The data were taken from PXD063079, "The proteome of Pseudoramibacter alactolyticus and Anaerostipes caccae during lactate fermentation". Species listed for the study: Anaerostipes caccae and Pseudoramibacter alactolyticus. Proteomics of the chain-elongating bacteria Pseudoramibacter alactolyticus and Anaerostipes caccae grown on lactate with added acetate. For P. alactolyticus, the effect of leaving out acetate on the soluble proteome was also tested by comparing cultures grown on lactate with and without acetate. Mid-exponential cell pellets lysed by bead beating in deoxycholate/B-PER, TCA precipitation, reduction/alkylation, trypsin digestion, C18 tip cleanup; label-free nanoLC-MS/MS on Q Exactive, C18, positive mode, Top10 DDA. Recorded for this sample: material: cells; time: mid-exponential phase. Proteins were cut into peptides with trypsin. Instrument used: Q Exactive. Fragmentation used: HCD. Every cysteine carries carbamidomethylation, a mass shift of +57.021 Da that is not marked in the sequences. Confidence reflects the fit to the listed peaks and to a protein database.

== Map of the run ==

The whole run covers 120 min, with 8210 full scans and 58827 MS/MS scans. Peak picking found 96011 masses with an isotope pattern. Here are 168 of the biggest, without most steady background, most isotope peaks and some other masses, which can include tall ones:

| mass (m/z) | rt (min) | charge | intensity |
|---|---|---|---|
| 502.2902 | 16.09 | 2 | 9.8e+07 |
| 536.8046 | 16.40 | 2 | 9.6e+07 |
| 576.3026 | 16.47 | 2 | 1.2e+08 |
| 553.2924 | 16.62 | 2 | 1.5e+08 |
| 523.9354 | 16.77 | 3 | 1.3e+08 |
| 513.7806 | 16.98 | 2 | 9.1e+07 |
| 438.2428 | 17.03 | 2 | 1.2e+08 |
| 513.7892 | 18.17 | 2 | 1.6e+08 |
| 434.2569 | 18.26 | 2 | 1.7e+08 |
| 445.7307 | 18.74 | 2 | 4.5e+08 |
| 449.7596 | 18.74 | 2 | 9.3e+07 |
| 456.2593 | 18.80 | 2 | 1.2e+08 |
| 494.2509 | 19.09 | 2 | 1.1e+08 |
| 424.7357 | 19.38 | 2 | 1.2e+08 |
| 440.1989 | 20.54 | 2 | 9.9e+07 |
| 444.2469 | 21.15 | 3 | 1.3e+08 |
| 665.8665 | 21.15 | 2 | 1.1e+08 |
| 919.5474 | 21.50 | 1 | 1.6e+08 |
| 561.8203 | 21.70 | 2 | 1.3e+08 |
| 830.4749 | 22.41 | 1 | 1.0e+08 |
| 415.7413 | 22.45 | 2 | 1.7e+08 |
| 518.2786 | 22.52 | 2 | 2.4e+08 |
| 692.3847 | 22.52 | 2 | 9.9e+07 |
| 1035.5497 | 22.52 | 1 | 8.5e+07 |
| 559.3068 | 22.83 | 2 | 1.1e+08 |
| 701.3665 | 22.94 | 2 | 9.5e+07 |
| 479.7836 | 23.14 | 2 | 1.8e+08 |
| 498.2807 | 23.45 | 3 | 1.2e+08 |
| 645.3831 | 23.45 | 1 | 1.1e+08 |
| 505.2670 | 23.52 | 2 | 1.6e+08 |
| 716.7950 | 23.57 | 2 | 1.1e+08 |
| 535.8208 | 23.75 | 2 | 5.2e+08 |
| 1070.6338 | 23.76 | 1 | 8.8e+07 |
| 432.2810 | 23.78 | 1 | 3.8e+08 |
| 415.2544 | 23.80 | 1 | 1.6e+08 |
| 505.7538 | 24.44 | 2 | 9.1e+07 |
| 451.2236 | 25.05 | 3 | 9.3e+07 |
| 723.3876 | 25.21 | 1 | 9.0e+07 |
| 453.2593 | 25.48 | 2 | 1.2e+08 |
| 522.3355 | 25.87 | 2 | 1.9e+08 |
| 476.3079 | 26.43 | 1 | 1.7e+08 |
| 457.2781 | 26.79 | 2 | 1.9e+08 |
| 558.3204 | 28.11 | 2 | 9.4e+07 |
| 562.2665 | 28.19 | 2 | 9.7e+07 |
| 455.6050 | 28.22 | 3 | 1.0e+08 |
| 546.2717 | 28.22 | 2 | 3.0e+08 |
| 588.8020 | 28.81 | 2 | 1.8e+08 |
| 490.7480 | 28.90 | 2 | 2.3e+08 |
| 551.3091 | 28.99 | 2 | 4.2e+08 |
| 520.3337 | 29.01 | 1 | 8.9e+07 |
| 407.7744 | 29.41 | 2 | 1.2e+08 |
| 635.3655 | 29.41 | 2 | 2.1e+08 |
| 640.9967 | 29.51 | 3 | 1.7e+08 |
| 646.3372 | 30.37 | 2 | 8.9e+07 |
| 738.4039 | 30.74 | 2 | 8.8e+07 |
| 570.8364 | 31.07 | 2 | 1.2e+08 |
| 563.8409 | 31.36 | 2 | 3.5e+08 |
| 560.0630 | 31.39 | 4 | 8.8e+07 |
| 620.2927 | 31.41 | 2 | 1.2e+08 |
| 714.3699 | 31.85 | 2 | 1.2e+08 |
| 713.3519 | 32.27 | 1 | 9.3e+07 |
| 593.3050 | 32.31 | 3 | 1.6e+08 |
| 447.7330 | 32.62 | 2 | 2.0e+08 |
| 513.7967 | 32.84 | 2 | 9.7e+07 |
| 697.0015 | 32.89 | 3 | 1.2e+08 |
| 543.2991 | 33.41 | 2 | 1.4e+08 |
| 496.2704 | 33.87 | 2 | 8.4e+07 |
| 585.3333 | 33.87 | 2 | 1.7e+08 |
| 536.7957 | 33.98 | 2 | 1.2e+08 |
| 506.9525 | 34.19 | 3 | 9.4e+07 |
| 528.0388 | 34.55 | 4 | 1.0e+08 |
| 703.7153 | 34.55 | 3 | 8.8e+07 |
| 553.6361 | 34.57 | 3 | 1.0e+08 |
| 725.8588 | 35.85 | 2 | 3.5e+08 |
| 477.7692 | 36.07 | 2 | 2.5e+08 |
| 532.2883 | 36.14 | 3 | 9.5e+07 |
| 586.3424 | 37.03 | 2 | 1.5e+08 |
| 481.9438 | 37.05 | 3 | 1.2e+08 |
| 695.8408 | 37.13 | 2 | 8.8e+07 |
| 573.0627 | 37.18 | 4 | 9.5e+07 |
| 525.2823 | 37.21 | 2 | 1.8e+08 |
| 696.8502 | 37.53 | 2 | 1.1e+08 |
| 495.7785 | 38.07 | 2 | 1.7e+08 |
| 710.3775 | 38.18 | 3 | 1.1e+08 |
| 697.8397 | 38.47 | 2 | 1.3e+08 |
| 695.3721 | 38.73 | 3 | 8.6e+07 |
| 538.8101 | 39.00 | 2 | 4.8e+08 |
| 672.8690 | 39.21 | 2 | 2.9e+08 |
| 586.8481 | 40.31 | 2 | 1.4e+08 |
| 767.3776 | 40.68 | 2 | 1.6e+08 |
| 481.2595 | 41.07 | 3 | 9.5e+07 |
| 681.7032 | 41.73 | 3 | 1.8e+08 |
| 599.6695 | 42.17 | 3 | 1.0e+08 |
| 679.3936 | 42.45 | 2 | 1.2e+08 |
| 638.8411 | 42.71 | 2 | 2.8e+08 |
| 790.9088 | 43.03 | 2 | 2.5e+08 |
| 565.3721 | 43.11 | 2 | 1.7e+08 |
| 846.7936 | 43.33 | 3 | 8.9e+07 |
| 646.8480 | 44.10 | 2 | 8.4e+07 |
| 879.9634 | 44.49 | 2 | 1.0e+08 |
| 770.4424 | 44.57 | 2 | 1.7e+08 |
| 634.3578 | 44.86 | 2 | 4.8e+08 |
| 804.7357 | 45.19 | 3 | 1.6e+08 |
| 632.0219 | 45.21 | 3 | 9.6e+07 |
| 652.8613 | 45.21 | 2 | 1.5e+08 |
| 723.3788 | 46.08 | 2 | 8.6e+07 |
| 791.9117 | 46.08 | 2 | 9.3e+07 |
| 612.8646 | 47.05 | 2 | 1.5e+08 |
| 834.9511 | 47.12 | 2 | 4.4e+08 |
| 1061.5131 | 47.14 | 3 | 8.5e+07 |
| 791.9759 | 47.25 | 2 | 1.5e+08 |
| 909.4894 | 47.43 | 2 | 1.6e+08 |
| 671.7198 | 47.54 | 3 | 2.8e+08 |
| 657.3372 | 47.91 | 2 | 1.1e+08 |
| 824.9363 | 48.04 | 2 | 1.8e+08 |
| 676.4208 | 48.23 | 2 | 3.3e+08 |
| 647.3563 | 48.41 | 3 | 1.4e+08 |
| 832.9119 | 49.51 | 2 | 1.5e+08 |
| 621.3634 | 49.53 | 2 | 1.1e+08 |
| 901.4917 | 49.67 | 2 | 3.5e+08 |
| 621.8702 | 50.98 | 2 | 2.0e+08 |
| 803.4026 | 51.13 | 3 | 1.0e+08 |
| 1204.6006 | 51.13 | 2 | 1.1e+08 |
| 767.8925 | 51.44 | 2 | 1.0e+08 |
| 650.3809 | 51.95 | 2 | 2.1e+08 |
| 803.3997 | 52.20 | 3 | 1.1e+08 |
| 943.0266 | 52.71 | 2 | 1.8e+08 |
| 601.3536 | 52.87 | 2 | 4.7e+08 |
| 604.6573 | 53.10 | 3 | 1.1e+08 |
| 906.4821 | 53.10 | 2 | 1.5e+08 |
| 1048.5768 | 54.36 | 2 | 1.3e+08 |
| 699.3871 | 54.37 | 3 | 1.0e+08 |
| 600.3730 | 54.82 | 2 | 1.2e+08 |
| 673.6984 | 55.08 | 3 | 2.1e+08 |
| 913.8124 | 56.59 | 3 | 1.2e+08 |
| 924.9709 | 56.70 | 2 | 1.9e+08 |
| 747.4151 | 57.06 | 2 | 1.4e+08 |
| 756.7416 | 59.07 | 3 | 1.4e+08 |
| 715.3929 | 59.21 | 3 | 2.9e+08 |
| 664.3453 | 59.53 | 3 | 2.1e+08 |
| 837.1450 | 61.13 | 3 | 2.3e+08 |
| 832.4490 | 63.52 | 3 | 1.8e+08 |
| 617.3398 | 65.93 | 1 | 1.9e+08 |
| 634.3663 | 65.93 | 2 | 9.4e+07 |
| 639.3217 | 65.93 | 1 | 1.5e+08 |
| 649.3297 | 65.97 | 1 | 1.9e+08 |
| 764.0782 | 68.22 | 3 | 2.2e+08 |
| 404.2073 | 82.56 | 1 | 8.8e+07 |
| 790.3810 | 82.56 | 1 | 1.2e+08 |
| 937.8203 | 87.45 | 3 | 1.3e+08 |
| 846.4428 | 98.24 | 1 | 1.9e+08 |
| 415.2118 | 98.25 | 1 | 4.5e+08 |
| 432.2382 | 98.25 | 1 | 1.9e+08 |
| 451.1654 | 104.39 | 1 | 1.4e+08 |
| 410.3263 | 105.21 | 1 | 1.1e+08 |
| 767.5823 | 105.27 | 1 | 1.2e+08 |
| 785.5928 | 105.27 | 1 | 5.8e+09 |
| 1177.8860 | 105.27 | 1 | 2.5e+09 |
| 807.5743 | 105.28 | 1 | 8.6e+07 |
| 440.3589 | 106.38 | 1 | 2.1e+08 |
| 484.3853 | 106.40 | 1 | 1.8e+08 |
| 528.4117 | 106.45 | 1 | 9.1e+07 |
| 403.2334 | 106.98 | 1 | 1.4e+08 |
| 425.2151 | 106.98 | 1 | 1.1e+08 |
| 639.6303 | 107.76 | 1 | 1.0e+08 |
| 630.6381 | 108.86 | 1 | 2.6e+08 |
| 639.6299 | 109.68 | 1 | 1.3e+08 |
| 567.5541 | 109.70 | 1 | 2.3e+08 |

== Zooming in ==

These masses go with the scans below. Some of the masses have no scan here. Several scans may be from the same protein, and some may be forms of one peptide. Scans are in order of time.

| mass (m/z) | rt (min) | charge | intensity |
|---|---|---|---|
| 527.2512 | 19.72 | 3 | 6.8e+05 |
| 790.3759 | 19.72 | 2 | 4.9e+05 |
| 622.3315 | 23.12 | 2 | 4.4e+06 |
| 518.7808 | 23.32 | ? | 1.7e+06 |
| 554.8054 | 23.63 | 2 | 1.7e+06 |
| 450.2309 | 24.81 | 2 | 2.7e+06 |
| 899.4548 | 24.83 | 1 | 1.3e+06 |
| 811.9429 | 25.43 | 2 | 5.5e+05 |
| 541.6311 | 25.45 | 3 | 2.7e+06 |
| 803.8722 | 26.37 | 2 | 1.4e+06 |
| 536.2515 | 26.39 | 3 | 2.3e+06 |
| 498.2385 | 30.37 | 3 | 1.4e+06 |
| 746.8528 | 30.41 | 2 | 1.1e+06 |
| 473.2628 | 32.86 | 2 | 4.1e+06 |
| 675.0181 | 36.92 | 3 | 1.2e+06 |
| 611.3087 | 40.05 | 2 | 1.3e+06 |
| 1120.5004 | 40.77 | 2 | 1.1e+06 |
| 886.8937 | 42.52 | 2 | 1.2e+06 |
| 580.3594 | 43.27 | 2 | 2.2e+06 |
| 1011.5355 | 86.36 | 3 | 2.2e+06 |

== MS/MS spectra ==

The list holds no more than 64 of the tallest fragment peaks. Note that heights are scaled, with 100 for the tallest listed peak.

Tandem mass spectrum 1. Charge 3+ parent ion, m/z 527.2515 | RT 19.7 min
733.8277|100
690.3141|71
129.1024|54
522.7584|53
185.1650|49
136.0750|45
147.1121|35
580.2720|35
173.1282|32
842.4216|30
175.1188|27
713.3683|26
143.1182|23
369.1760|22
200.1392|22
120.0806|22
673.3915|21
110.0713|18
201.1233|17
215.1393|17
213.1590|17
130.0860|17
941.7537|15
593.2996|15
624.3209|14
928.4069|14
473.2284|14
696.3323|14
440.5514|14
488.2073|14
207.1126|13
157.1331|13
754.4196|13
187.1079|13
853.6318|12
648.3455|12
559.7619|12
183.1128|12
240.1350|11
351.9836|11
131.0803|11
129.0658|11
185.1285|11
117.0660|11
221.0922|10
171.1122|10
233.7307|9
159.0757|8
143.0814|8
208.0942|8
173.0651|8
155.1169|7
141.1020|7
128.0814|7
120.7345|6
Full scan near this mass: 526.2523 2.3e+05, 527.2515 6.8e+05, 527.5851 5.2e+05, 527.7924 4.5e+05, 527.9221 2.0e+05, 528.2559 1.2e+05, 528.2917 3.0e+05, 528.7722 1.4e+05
Hits:
  LSGYDVAEDDRPSR [90%]
Source protein: Oxidoreductase NAD-binding domain protein (HMP0721_1770, E6MID5, Pseudoramibacter alactolyticus)
Ions assigned:
  136.0750 imm. Y
  173.1282 a2
  175.1188 y1
  183.1128 b2-H2O
  201.1233 b2
  240.1350 b3-H2O
  473.2284 y8(2+)
  522.7584 y9(2+)
  580.2720 y10(2+)
  690.3141 y12(2+)
  733.8277 y13(2+)
  928.4069 y8-NH3

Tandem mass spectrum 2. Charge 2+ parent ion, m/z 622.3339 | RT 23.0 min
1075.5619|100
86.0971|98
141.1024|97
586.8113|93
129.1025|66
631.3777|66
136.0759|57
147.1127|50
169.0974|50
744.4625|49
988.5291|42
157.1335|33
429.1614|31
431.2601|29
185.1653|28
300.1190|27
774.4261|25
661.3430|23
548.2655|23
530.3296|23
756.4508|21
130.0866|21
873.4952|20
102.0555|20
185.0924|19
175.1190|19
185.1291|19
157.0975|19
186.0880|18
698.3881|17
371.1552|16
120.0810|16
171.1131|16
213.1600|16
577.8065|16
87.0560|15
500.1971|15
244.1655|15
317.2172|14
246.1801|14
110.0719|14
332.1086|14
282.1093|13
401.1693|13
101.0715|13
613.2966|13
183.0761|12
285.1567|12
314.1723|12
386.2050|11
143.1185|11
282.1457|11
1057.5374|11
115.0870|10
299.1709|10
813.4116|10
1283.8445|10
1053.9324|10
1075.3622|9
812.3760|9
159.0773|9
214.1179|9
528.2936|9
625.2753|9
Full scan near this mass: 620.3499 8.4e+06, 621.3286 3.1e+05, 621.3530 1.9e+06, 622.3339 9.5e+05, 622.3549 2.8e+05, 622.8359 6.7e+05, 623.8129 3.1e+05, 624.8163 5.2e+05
Hits:
  APSDEITVNAVK [99%]
Source protein: Oxidoreductase, aldo/keto reductase family protein (ANACAC_01080, B0MBQ9, Anaerostipes caccae)
Ions assigned:
  86.0971 imm. L/I
  87.0560 imm. N
  102.0555 imm. E
  129.1025 y1-H2O
  130.0866 y1-NH3
  141.1024 a2
  143.1185 int. AV-CO
  147.1127 y1
  157.0975 int. PS-CO
  169.0974 b2
  171.1131 int. AV
  185.0924 int. PS
  186.0880 int. NA
  214.1179 int. VN
  246.1801 y2
  282.1093 int. PSD-H2O
  285.1567 int. VNA
  300.1190 int. PSD
  317.2172 y3
  332.1086 int. SDE
  371.1552 b4
  386.2050 int. TVNA
  429.1614 int. PSDE
  431.2601 y4
  500.1971 b5
  530.3296 y5
  577.8065 y11-H2O(2+)
  586.8113 y11(2+)
  631.3777 y6
  744.4625 y7
  873.4952 y8
  988.5291 y9
  1075.5619 y10

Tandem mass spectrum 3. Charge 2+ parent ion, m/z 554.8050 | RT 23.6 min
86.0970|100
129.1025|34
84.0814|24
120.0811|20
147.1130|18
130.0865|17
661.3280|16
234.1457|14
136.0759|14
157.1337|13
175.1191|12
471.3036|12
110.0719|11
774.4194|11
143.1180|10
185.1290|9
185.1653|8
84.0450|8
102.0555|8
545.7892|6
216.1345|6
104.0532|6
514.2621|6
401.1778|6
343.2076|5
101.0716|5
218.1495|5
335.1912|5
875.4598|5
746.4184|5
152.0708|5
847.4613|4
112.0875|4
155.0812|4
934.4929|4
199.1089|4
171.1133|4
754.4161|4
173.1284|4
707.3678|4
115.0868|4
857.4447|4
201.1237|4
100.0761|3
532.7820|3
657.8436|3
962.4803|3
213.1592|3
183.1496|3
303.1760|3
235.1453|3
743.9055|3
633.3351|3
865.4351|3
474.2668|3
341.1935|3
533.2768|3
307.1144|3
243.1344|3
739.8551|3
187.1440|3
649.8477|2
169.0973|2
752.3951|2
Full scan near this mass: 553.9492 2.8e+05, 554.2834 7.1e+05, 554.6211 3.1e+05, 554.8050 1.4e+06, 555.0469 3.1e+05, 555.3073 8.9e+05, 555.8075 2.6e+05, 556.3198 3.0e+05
Hits:
  REDLFLTSK [99%]
Source protein: Oxidoreductase, aldo/keto reductase family protein (ANACAC_01080, B0MBQ9, Anaerostipes caccae)
Ions assigned:
  84.0450 imm. E-H2O
  84.0814 imm. K-NH3
  86.0970 imm. L/I
  102.0555 imm. E
  112.0875 imm. R-NH3
  120.0811 imm. F
  129.1025 y1-H2O
  130.0865 y1-NH3
  147.1130 y1
  216.1345 y2-H2O
  234.1457 y2
  335.1912 y3
  401.1778 b3
  514.2621 b4
  545.7892 parent-H2O(2+)
  633.3351 a5
  661.3280 b5
  746.4184 a6
  774.4194 b6
  847.4613 a7
  857.4447 b7-H2O
  875.4598 b7
  934.4929 y8-H2O
  962.4803 b8

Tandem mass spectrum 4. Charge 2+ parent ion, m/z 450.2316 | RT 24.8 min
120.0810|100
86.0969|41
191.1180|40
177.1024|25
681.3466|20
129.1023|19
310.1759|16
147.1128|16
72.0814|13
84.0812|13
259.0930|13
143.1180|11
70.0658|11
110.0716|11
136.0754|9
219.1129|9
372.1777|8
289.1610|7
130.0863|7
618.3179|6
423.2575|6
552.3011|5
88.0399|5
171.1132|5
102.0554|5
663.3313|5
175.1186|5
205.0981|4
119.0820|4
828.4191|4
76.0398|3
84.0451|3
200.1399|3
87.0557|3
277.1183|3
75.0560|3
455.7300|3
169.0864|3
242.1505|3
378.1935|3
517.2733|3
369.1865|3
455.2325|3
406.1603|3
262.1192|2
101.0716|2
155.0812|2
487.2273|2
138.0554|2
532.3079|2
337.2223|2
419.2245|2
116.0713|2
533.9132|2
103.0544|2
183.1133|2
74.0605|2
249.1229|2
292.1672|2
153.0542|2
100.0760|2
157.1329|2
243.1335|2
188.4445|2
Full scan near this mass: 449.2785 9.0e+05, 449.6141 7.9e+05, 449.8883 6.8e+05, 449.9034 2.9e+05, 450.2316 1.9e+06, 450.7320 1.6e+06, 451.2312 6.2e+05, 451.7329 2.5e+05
Hits:
  AFEELYK [99%]
Source protein: Oxidoreductase, aldo/keto reductase family protein (ANACAC_01080, B0MBQ9, Anaerostipes caccae)
Ions assigned:
  84.0451 imm. E-H2O
  84.0812 imm. K-NH3
  86.0969 imm. L/I
  102.0554 imm. E
  120.0810 imm. F
  129.1023 y1-H2O
  130.0863 y1-NH3
  136.0754 imm. Y
  147.1128 y1
  191.1180 a2
  219.1129 b2
  243.1335 int. EL
  249.1229 int. FE-CO
  259.0930 int. EE
  277.1183 int. FE
  292.1672 y2-H2O
  310.1759 y2
  372.1777 int. EEL
  406.1603 int. FEE
  423.2575 y3
  552.3011 y4
  663.3313 y5-H2O
  681.3466 y5
  828.4191 y6
Looks chimeric with: GFGIAM[Oxidation]HTLDGGR, charge 3, m/z 449.89; its peaks: y1 175.1186, b2 205.0981, b3 262.1192, y3 289.1610, y5 517.2733, y6 618.3179

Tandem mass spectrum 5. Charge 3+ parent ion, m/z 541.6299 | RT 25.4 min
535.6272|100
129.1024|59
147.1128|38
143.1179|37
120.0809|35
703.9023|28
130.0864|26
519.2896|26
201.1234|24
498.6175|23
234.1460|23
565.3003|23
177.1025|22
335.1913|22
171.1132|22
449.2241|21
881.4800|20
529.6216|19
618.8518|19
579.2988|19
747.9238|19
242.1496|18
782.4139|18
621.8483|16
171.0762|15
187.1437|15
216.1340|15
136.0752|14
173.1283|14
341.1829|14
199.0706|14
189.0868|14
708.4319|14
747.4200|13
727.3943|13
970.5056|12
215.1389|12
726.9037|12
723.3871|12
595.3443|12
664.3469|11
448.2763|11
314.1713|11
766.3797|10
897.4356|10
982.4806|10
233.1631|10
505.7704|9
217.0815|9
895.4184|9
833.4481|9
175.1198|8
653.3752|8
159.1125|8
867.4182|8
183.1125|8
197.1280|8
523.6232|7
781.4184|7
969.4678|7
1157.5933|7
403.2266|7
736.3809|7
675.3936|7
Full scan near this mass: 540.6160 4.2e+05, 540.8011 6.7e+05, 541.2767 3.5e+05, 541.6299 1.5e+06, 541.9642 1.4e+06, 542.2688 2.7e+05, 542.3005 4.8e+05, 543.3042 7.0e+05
Against scan 3, the neutral mass is about 514.27 Da heavier. The peaks in common include scan 3's y1, y2 and y3.
Hits:
  ESGIKREDLFLTSK [99%]
Source protein: Oxidoreductase, aldo/keto reductase family protein (ANACAC_01080, B0MBQ9, Anaerostipes caccae)
Ions assigned:
  120.0809 imm. F
  129.1024 y1-H2O
  130.0864 y1-NH3
  143.1179 int. GI-CO
  147.1128 y1
  171.1132 int. GI
  187.1437 int. LT-CO
  189.0868 a2
  197.1280 int. LT-H2O
  199.0706 b2-H2O
  215.1389 int. LT
  216.1340 y2-H2O
  217.0815 b2
  234.1460 y2
  335.1913 y3
  403.2266 y7-H2O(2+)
  448.2763 y4
  449.2241 b8-H2O(2+)
  498.6175 y13(3+)
  505.7704 b9-H2O(2+)
  535.6272 parent-H2O(3+)
  579.2988 b10-H2O(2+)
  595.3443 y5
  618.8518 y10(2+)
  653.3752 b6-H2O
  675.3936 y11(2+)
  703.9023 y12(2+)
  708.4319 y6
  747.4200 y13(2+)
  747.9238 y13(2+) iso1
  782.4139 b7-H2O
  897.4356 b8-H2O
  1157.5933 b10-H2O

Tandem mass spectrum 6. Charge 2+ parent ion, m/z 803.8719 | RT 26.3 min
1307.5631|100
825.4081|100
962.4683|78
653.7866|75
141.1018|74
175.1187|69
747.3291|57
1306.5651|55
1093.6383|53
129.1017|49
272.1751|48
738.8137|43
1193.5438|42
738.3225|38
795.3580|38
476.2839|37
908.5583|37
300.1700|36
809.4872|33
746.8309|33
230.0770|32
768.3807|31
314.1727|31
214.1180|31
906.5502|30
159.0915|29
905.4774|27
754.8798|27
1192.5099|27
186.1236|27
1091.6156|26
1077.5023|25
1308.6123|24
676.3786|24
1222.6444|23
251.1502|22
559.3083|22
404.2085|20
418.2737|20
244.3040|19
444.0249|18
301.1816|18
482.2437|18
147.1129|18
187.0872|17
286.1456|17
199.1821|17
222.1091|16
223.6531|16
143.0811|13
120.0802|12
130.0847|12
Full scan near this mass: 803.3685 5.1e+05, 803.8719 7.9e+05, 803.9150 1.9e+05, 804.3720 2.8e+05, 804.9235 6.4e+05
Hits:
  LWNDDHGYESTLR isolated at M+1 [99%]
Source protein: Oxidoreductase, aldo/keto reductase family protein (ANACAC_01080, B0MBQ9, Anaerostipes caccae)
Ions assigned:
  159.0915 imm. W
  175.1187 y1
  272.1751 a2
  300.1700 b2
  404.2085 y7-H2O(2+)
  476.2839 y4
  653.7866 y11(2+)
  746.8309 y12(2+)
  747.3291 y12(2+) iso1
  768.3807 y6
  825.4081 y7
  962.4683 y8
  1077.5023 y9
  1192.5099 y10
  1306.5651 y11
  1307.5631 y11 iso1

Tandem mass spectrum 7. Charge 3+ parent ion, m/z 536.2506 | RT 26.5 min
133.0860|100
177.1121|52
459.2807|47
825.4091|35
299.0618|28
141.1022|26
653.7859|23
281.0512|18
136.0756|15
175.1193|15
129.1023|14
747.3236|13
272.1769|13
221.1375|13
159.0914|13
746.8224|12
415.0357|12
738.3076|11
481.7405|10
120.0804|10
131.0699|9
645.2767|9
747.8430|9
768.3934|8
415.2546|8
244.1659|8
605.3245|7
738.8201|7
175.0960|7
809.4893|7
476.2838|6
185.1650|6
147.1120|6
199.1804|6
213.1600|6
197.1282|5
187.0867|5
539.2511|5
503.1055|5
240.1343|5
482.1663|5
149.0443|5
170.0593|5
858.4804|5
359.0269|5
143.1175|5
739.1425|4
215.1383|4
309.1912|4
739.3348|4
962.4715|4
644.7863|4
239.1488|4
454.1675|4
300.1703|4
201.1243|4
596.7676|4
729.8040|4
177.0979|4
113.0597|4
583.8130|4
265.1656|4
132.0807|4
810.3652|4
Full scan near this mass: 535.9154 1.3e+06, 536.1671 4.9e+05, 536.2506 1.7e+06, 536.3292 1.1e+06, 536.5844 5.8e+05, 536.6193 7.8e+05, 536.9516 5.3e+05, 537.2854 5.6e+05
Hits:
  LWNDDHGYESTLR isolated at M+1 [99%]
Source protein: Oxidoreductase, aldo/keto reductase family protein (ANACAC_01080, B0MBQ9, Anaerostipes caccae)
Ions assigned:
  136.0756 imm. Y
  159.0914 imm. W
  175.1193 y1
  272.1769 a2
  300.1703 b2
  476.2838 y4
  481.7405 y8(2+)
  482.1663 int. NDDH
  539.2511 y9(2+)
  596.7676 y10(2+)
  605.3245 y5
  644.7863 y11-H2O(2+)
  645.2767 y11-NH3(2+)
  653.7859 y11(2+)
  738.3076 y12-NH3(2+)
  746.8224 y12(2+)
  747.3236 y12(2+) iso1
  768.3934 y6
  825.4091 y7
  962.4715 y8

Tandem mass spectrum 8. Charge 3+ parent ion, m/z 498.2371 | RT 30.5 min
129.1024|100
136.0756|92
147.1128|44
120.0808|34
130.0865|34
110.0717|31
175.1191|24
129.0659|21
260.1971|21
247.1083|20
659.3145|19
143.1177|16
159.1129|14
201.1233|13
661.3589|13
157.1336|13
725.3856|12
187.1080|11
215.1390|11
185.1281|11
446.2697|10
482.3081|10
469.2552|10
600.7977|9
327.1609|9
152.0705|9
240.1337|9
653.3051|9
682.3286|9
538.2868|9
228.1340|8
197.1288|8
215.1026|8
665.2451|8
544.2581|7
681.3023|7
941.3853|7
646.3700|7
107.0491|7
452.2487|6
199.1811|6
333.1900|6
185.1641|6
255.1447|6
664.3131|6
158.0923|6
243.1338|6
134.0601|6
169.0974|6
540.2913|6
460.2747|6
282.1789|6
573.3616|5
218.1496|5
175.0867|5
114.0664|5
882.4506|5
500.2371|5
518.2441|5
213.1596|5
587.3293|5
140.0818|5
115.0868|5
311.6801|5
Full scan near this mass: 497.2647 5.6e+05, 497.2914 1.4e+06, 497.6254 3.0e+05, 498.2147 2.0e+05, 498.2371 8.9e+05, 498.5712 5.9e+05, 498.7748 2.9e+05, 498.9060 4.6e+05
Hits:
  EYIRDYDDYLK [99%]
Source protein: WxcM-like protein (ANACAC_00203, B0M9A1, Anaerostipes caccae)
Ions assigned:
  129.1024 y1-H2O
  130.0865 y1-NH3
  136.0756 imm. Y
  147.1128 y1
  260.1971 y2
  327.1609 y5(2+)
  538.2868 y4
  544.2581 y8(2+)
  600.7977 y9(2+)
  659.3145 b5-H2O
  682.3286 y10(2+)

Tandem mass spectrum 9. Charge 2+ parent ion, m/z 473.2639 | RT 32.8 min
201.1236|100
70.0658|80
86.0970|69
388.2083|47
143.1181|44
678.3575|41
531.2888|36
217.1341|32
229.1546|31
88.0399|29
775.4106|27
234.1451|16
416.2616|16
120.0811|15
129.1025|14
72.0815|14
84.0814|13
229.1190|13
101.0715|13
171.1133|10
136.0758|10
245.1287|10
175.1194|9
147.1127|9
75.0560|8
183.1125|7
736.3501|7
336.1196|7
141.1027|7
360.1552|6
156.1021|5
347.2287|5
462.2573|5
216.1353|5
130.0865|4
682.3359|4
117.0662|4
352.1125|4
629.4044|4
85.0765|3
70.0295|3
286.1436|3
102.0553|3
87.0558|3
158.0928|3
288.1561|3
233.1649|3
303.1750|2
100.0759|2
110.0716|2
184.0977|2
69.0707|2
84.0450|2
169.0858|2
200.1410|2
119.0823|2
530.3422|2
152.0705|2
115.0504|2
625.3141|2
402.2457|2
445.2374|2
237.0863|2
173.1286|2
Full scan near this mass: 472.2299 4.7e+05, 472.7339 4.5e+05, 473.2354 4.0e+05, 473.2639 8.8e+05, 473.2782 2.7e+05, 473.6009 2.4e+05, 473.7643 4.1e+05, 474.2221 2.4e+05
Hits:
  GIPFDIQR [99%]
Source protein: WxcM-like protein (ANACAC_00203, B0M9A1, Anaerostipes caccae)
Ions assigned:
  70.0658 imm. P
  84.0450 imm. Q-NH3
  86.0970 imm. L/I
  88.0399 imm. D
  101.0715 imm. Q
  120.0811 imm. F
  143.1181 a2
  158.0928 y1-NH3
  171.1133 b2
  175.1194 y1
  201.1236 int. DI-CO
  217.1341 int. PF-CO
  229.1190 int. DI
  245.1287 int. PF
  303.1750 y2
  360.1552 int. PFD
  388.2083 y6(2+)
  416.2616 y3
  531.2888 y4
  678.3575 y5
  775.4106 y6

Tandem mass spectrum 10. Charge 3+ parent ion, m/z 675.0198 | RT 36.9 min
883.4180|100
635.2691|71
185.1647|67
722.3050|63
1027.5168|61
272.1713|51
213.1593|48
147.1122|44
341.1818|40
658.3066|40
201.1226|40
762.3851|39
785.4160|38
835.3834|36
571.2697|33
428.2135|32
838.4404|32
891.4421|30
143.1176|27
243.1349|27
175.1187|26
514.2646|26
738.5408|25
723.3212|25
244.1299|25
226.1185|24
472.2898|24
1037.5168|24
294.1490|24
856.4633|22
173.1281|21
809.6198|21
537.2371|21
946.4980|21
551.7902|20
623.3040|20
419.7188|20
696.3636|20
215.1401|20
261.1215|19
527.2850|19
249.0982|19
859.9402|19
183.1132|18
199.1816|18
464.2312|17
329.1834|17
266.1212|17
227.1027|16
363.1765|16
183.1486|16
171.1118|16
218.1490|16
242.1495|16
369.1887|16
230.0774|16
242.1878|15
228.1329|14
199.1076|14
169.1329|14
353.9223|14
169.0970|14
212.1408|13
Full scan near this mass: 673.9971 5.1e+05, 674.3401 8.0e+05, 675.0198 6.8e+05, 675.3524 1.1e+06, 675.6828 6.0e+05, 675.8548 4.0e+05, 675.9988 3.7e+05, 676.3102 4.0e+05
Hits:
  IKDNLKLDFTISPEDM[Oxidation]K [80%]
Source protein: Oxidoreductase, aldo/keto reductase family protein (ANACAC_01080, B0MBQ9, Anaerostipes caccae), if the peptide is right
Ions assigned:
  147.1122 y1
  242.1878 b2
  294.1490 y2
  571.2697 y5-CH4SO
  635.2691 y5
  658.3066 y6-CH4SO
  722.3050 y6
  835.3834 y7
  856.4633 b15-H2O(2+)
  891.4421 y15(2+)

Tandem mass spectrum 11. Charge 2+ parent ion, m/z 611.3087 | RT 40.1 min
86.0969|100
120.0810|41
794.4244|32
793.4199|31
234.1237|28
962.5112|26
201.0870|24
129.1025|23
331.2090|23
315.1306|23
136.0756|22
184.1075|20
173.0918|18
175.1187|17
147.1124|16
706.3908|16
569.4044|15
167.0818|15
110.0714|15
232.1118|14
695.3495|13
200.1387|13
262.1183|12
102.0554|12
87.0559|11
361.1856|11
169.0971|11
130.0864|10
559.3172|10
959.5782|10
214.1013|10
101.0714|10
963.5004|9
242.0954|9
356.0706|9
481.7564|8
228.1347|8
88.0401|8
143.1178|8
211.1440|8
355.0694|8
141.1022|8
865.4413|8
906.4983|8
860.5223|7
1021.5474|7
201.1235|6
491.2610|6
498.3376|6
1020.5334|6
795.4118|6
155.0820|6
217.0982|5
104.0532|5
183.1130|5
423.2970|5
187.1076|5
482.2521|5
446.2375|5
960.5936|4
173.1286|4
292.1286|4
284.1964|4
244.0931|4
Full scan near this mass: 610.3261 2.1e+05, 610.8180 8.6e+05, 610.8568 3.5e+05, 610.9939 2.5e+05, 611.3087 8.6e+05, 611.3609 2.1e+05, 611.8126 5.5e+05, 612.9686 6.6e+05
Hits:
  QMPAVGFGTWK [99%]
Source protein: Oxidoreductase, aldo/keto reductase family protein (ANACAC_01080, B0MBQ9, Anaerostipes caccae)
Ions assigned:
  101.0714 a1
  104.0532 imm. M
  120.0810 imm. F
  129.1025 y1-H2O
  130.0864 y1-NH3
  147.1124 y1
  228.1347 int. AVG
  232.1118 a2
  242.0954 b2-H2O
  262.1183 int. GFG
  361.1856 int. VGFG
  481.7564 y9(2+)
  491.2610 y4
  695.3495 y6
  794.4244 y7
  962.5112 y9
Looks chimeric with: AENLSFLDGVR, charge 2, m/z 610.82; its peaks: y1 175.1187, b2 201.0870, b3 315.1306, y3 331.2090, y4 446.2375, y5 559.3172, y6 706.3908, y7 793.4199, y8 906.4983

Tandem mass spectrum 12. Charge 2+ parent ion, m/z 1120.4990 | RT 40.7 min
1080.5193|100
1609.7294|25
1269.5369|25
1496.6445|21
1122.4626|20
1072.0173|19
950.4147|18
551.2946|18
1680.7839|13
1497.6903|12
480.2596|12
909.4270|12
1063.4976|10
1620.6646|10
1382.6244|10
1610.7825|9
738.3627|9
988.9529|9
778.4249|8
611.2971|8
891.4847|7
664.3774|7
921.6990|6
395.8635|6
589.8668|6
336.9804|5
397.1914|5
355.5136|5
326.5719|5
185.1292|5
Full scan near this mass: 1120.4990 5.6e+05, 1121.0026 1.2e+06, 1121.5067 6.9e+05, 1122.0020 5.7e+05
Hits: no reliable match

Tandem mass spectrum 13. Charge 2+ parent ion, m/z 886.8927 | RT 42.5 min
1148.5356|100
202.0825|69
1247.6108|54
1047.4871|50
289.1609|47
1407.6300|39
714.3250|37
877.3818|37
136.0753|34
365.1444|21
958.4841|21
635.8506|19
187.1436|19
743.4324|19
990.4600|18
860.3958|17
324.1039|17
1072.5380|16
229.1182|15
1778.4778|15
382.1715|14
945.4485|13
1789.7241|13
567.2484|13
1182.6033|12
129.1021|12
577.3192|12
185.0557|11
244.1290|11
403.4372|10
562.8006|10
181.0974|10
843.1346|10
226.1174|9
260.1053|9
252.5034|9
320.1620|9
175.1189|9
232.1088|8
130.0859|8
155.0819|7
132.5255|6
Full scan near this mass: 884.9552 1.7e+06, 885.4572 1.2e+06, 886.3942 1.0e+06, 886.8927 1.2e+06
Hits: no peptide assigned

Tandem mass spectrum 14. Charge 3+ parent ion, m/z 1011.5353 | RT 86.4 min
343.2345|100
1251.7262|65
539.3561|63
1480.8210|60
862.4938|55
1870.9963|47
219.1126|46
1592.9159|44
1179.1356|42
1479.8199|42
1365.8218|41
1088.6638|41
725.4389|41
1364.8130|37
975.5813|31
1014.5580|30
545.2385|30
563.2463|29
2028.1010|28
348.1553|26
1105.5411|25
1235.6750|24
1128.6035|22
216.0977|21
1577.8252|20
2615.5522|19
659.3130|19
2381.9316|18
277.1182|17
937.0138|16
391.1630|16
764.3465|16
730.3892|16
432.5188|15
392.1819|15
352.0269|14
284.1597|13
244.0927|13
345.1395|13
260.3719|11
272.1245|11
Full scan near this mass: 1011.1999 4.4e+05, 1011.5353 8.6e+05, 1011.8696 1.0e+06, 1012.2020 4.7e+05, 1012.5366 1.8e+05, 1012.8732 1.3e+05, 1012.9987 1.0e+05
Hits:
  AFENTITDLGVDYLDLYLIHWPVPVK isolated at M+1 [99%]
Source protein: Oxidoreductase, aldo/keto reductase family protein (ANACAC_01080, B0MBQ9, Anaerostipes caccae)
Ions assigned:
  216.0977 int. NT
  219.1126 b2
  244.0927 int. EN
  272.1245 int. GVD
  277.1182 int. FE
  343.2345 y3
  345.1395 int. ENT
  348.1553 b3
  391.1630 int. FEN
  392.1819 int. DYL
  539.3561 y5
  545.2385 b5-H2O
  563.2463 b5
  725.4389 y6
  862.4938 y7
  975.5813 y8
  1088.6638 y9
  1251.7262 y10
  1364.8130 y11
  1365.8218 y11 iso1
  1592.9159 y13
  1870.9963 y15

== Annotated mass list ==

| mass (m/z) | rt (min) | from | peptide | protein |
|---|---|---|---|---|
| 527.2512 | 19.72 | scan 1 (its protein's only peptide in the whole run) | LSGYDVAEDDRPSR | Oxidoreductase NAD-binding domain protein (E6MID5) (rests on one peptide) |
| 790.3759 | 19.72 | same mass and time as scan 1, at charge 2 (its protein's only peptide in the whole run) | LSGYDVAEDDRPSR | Oxidoreductase NAD-binding domain protein (E6MID5) (rests on one peptide) |
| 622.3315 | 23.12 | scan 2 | APSDEITVNAVK | Oxidoreductase, aldo/keto reductase family protein (B0MBQ9) |
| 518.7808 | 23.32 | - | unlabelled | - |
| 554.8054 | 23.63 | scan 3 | REDLFLTSK | Oxidoreductase, aldo/keto reductase family protein (B0MBQ9) |
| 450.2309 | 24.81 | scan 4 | AFEELYK | Oxidoreductase, aldo/keto reductase family protein (B0MBQ9) |
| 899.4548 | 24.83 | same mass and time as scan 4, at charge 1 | AFEELYK | Oxidoreductase, aldo/keto reductase family protein (B0MBQ9) |
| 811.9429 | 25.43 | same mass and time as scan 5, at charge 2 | ESGIKREDLFLTSK | Oxidoreductase, aldo/keto reductase family protein (B0MBQ9) |
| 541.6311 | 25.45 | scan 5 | ESGIKREDLFLTSK | Oxidoreductase, aldo/keto reductase family protein (B0MBQ9) |
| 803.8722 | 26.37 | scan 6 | LWNDDHGYESTLR isolated at M+1 | Oxidoreductase, aldo/keto reductase family protein (B0MBQ9) |
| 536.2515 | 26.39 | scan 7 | LWNDDHGYESTLR isolated at M+1 | Oxidoreductase, aldo/keto reductase family protein (B0MBQ9) |
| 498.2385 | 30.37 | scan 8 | EYIRDYDDYLK | WxcM-like protein (B0M9A1) |
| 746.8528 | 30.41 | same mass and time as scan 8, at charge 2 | EYIRDYDDYLK | WxcM-like protein (B0M9A1) |
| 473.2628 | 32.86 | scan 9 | GIPFDIQR | WxcM-like protein (B0M9A1) |
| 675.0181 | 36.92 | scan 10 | IKDNLKLDFTISPEDM[Oxidation]K (uncertain) | Oxidoreductase, aldo/keto reductase family protein (B0MBQ9), if the peptide is right |
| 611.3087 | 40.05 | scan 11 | QMPAVGFGTWK | Oxidoreductase, aldo/keto reductase family protein (B0MBQ9) |
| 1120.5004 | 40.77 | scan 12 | unlabelled | - |
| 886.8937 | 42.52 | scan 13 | unlabelled | - |
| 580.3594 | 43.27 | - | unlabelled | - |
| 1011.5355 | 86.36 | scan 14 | AFENTITDLGVDYLDLYLIHWPVPVK isolated at M+1 | Oxidoreductase, aldo/keto reductase family protein (B0MBQ9) |

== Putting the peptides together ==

- Scans 2, 3, 4, 5, 6, 7, 11 and 14: 7 peptides of Oxidoreductase, aldo/keto reductase family protein (ANACAC_01080, B0MBQ9, Anaerostipes caccae). These scans cover residues 20-42, 70-122 and 137-143 of its 287 residues. Scan 10 may belong here too.
- Scans 8 and 9: 2 peptides of WxcM-like protein (ANACAC_00203, B0M9A1, Anaerostipes caccae). These scans cover residues 30-37 and 122-132 of its 141 residues.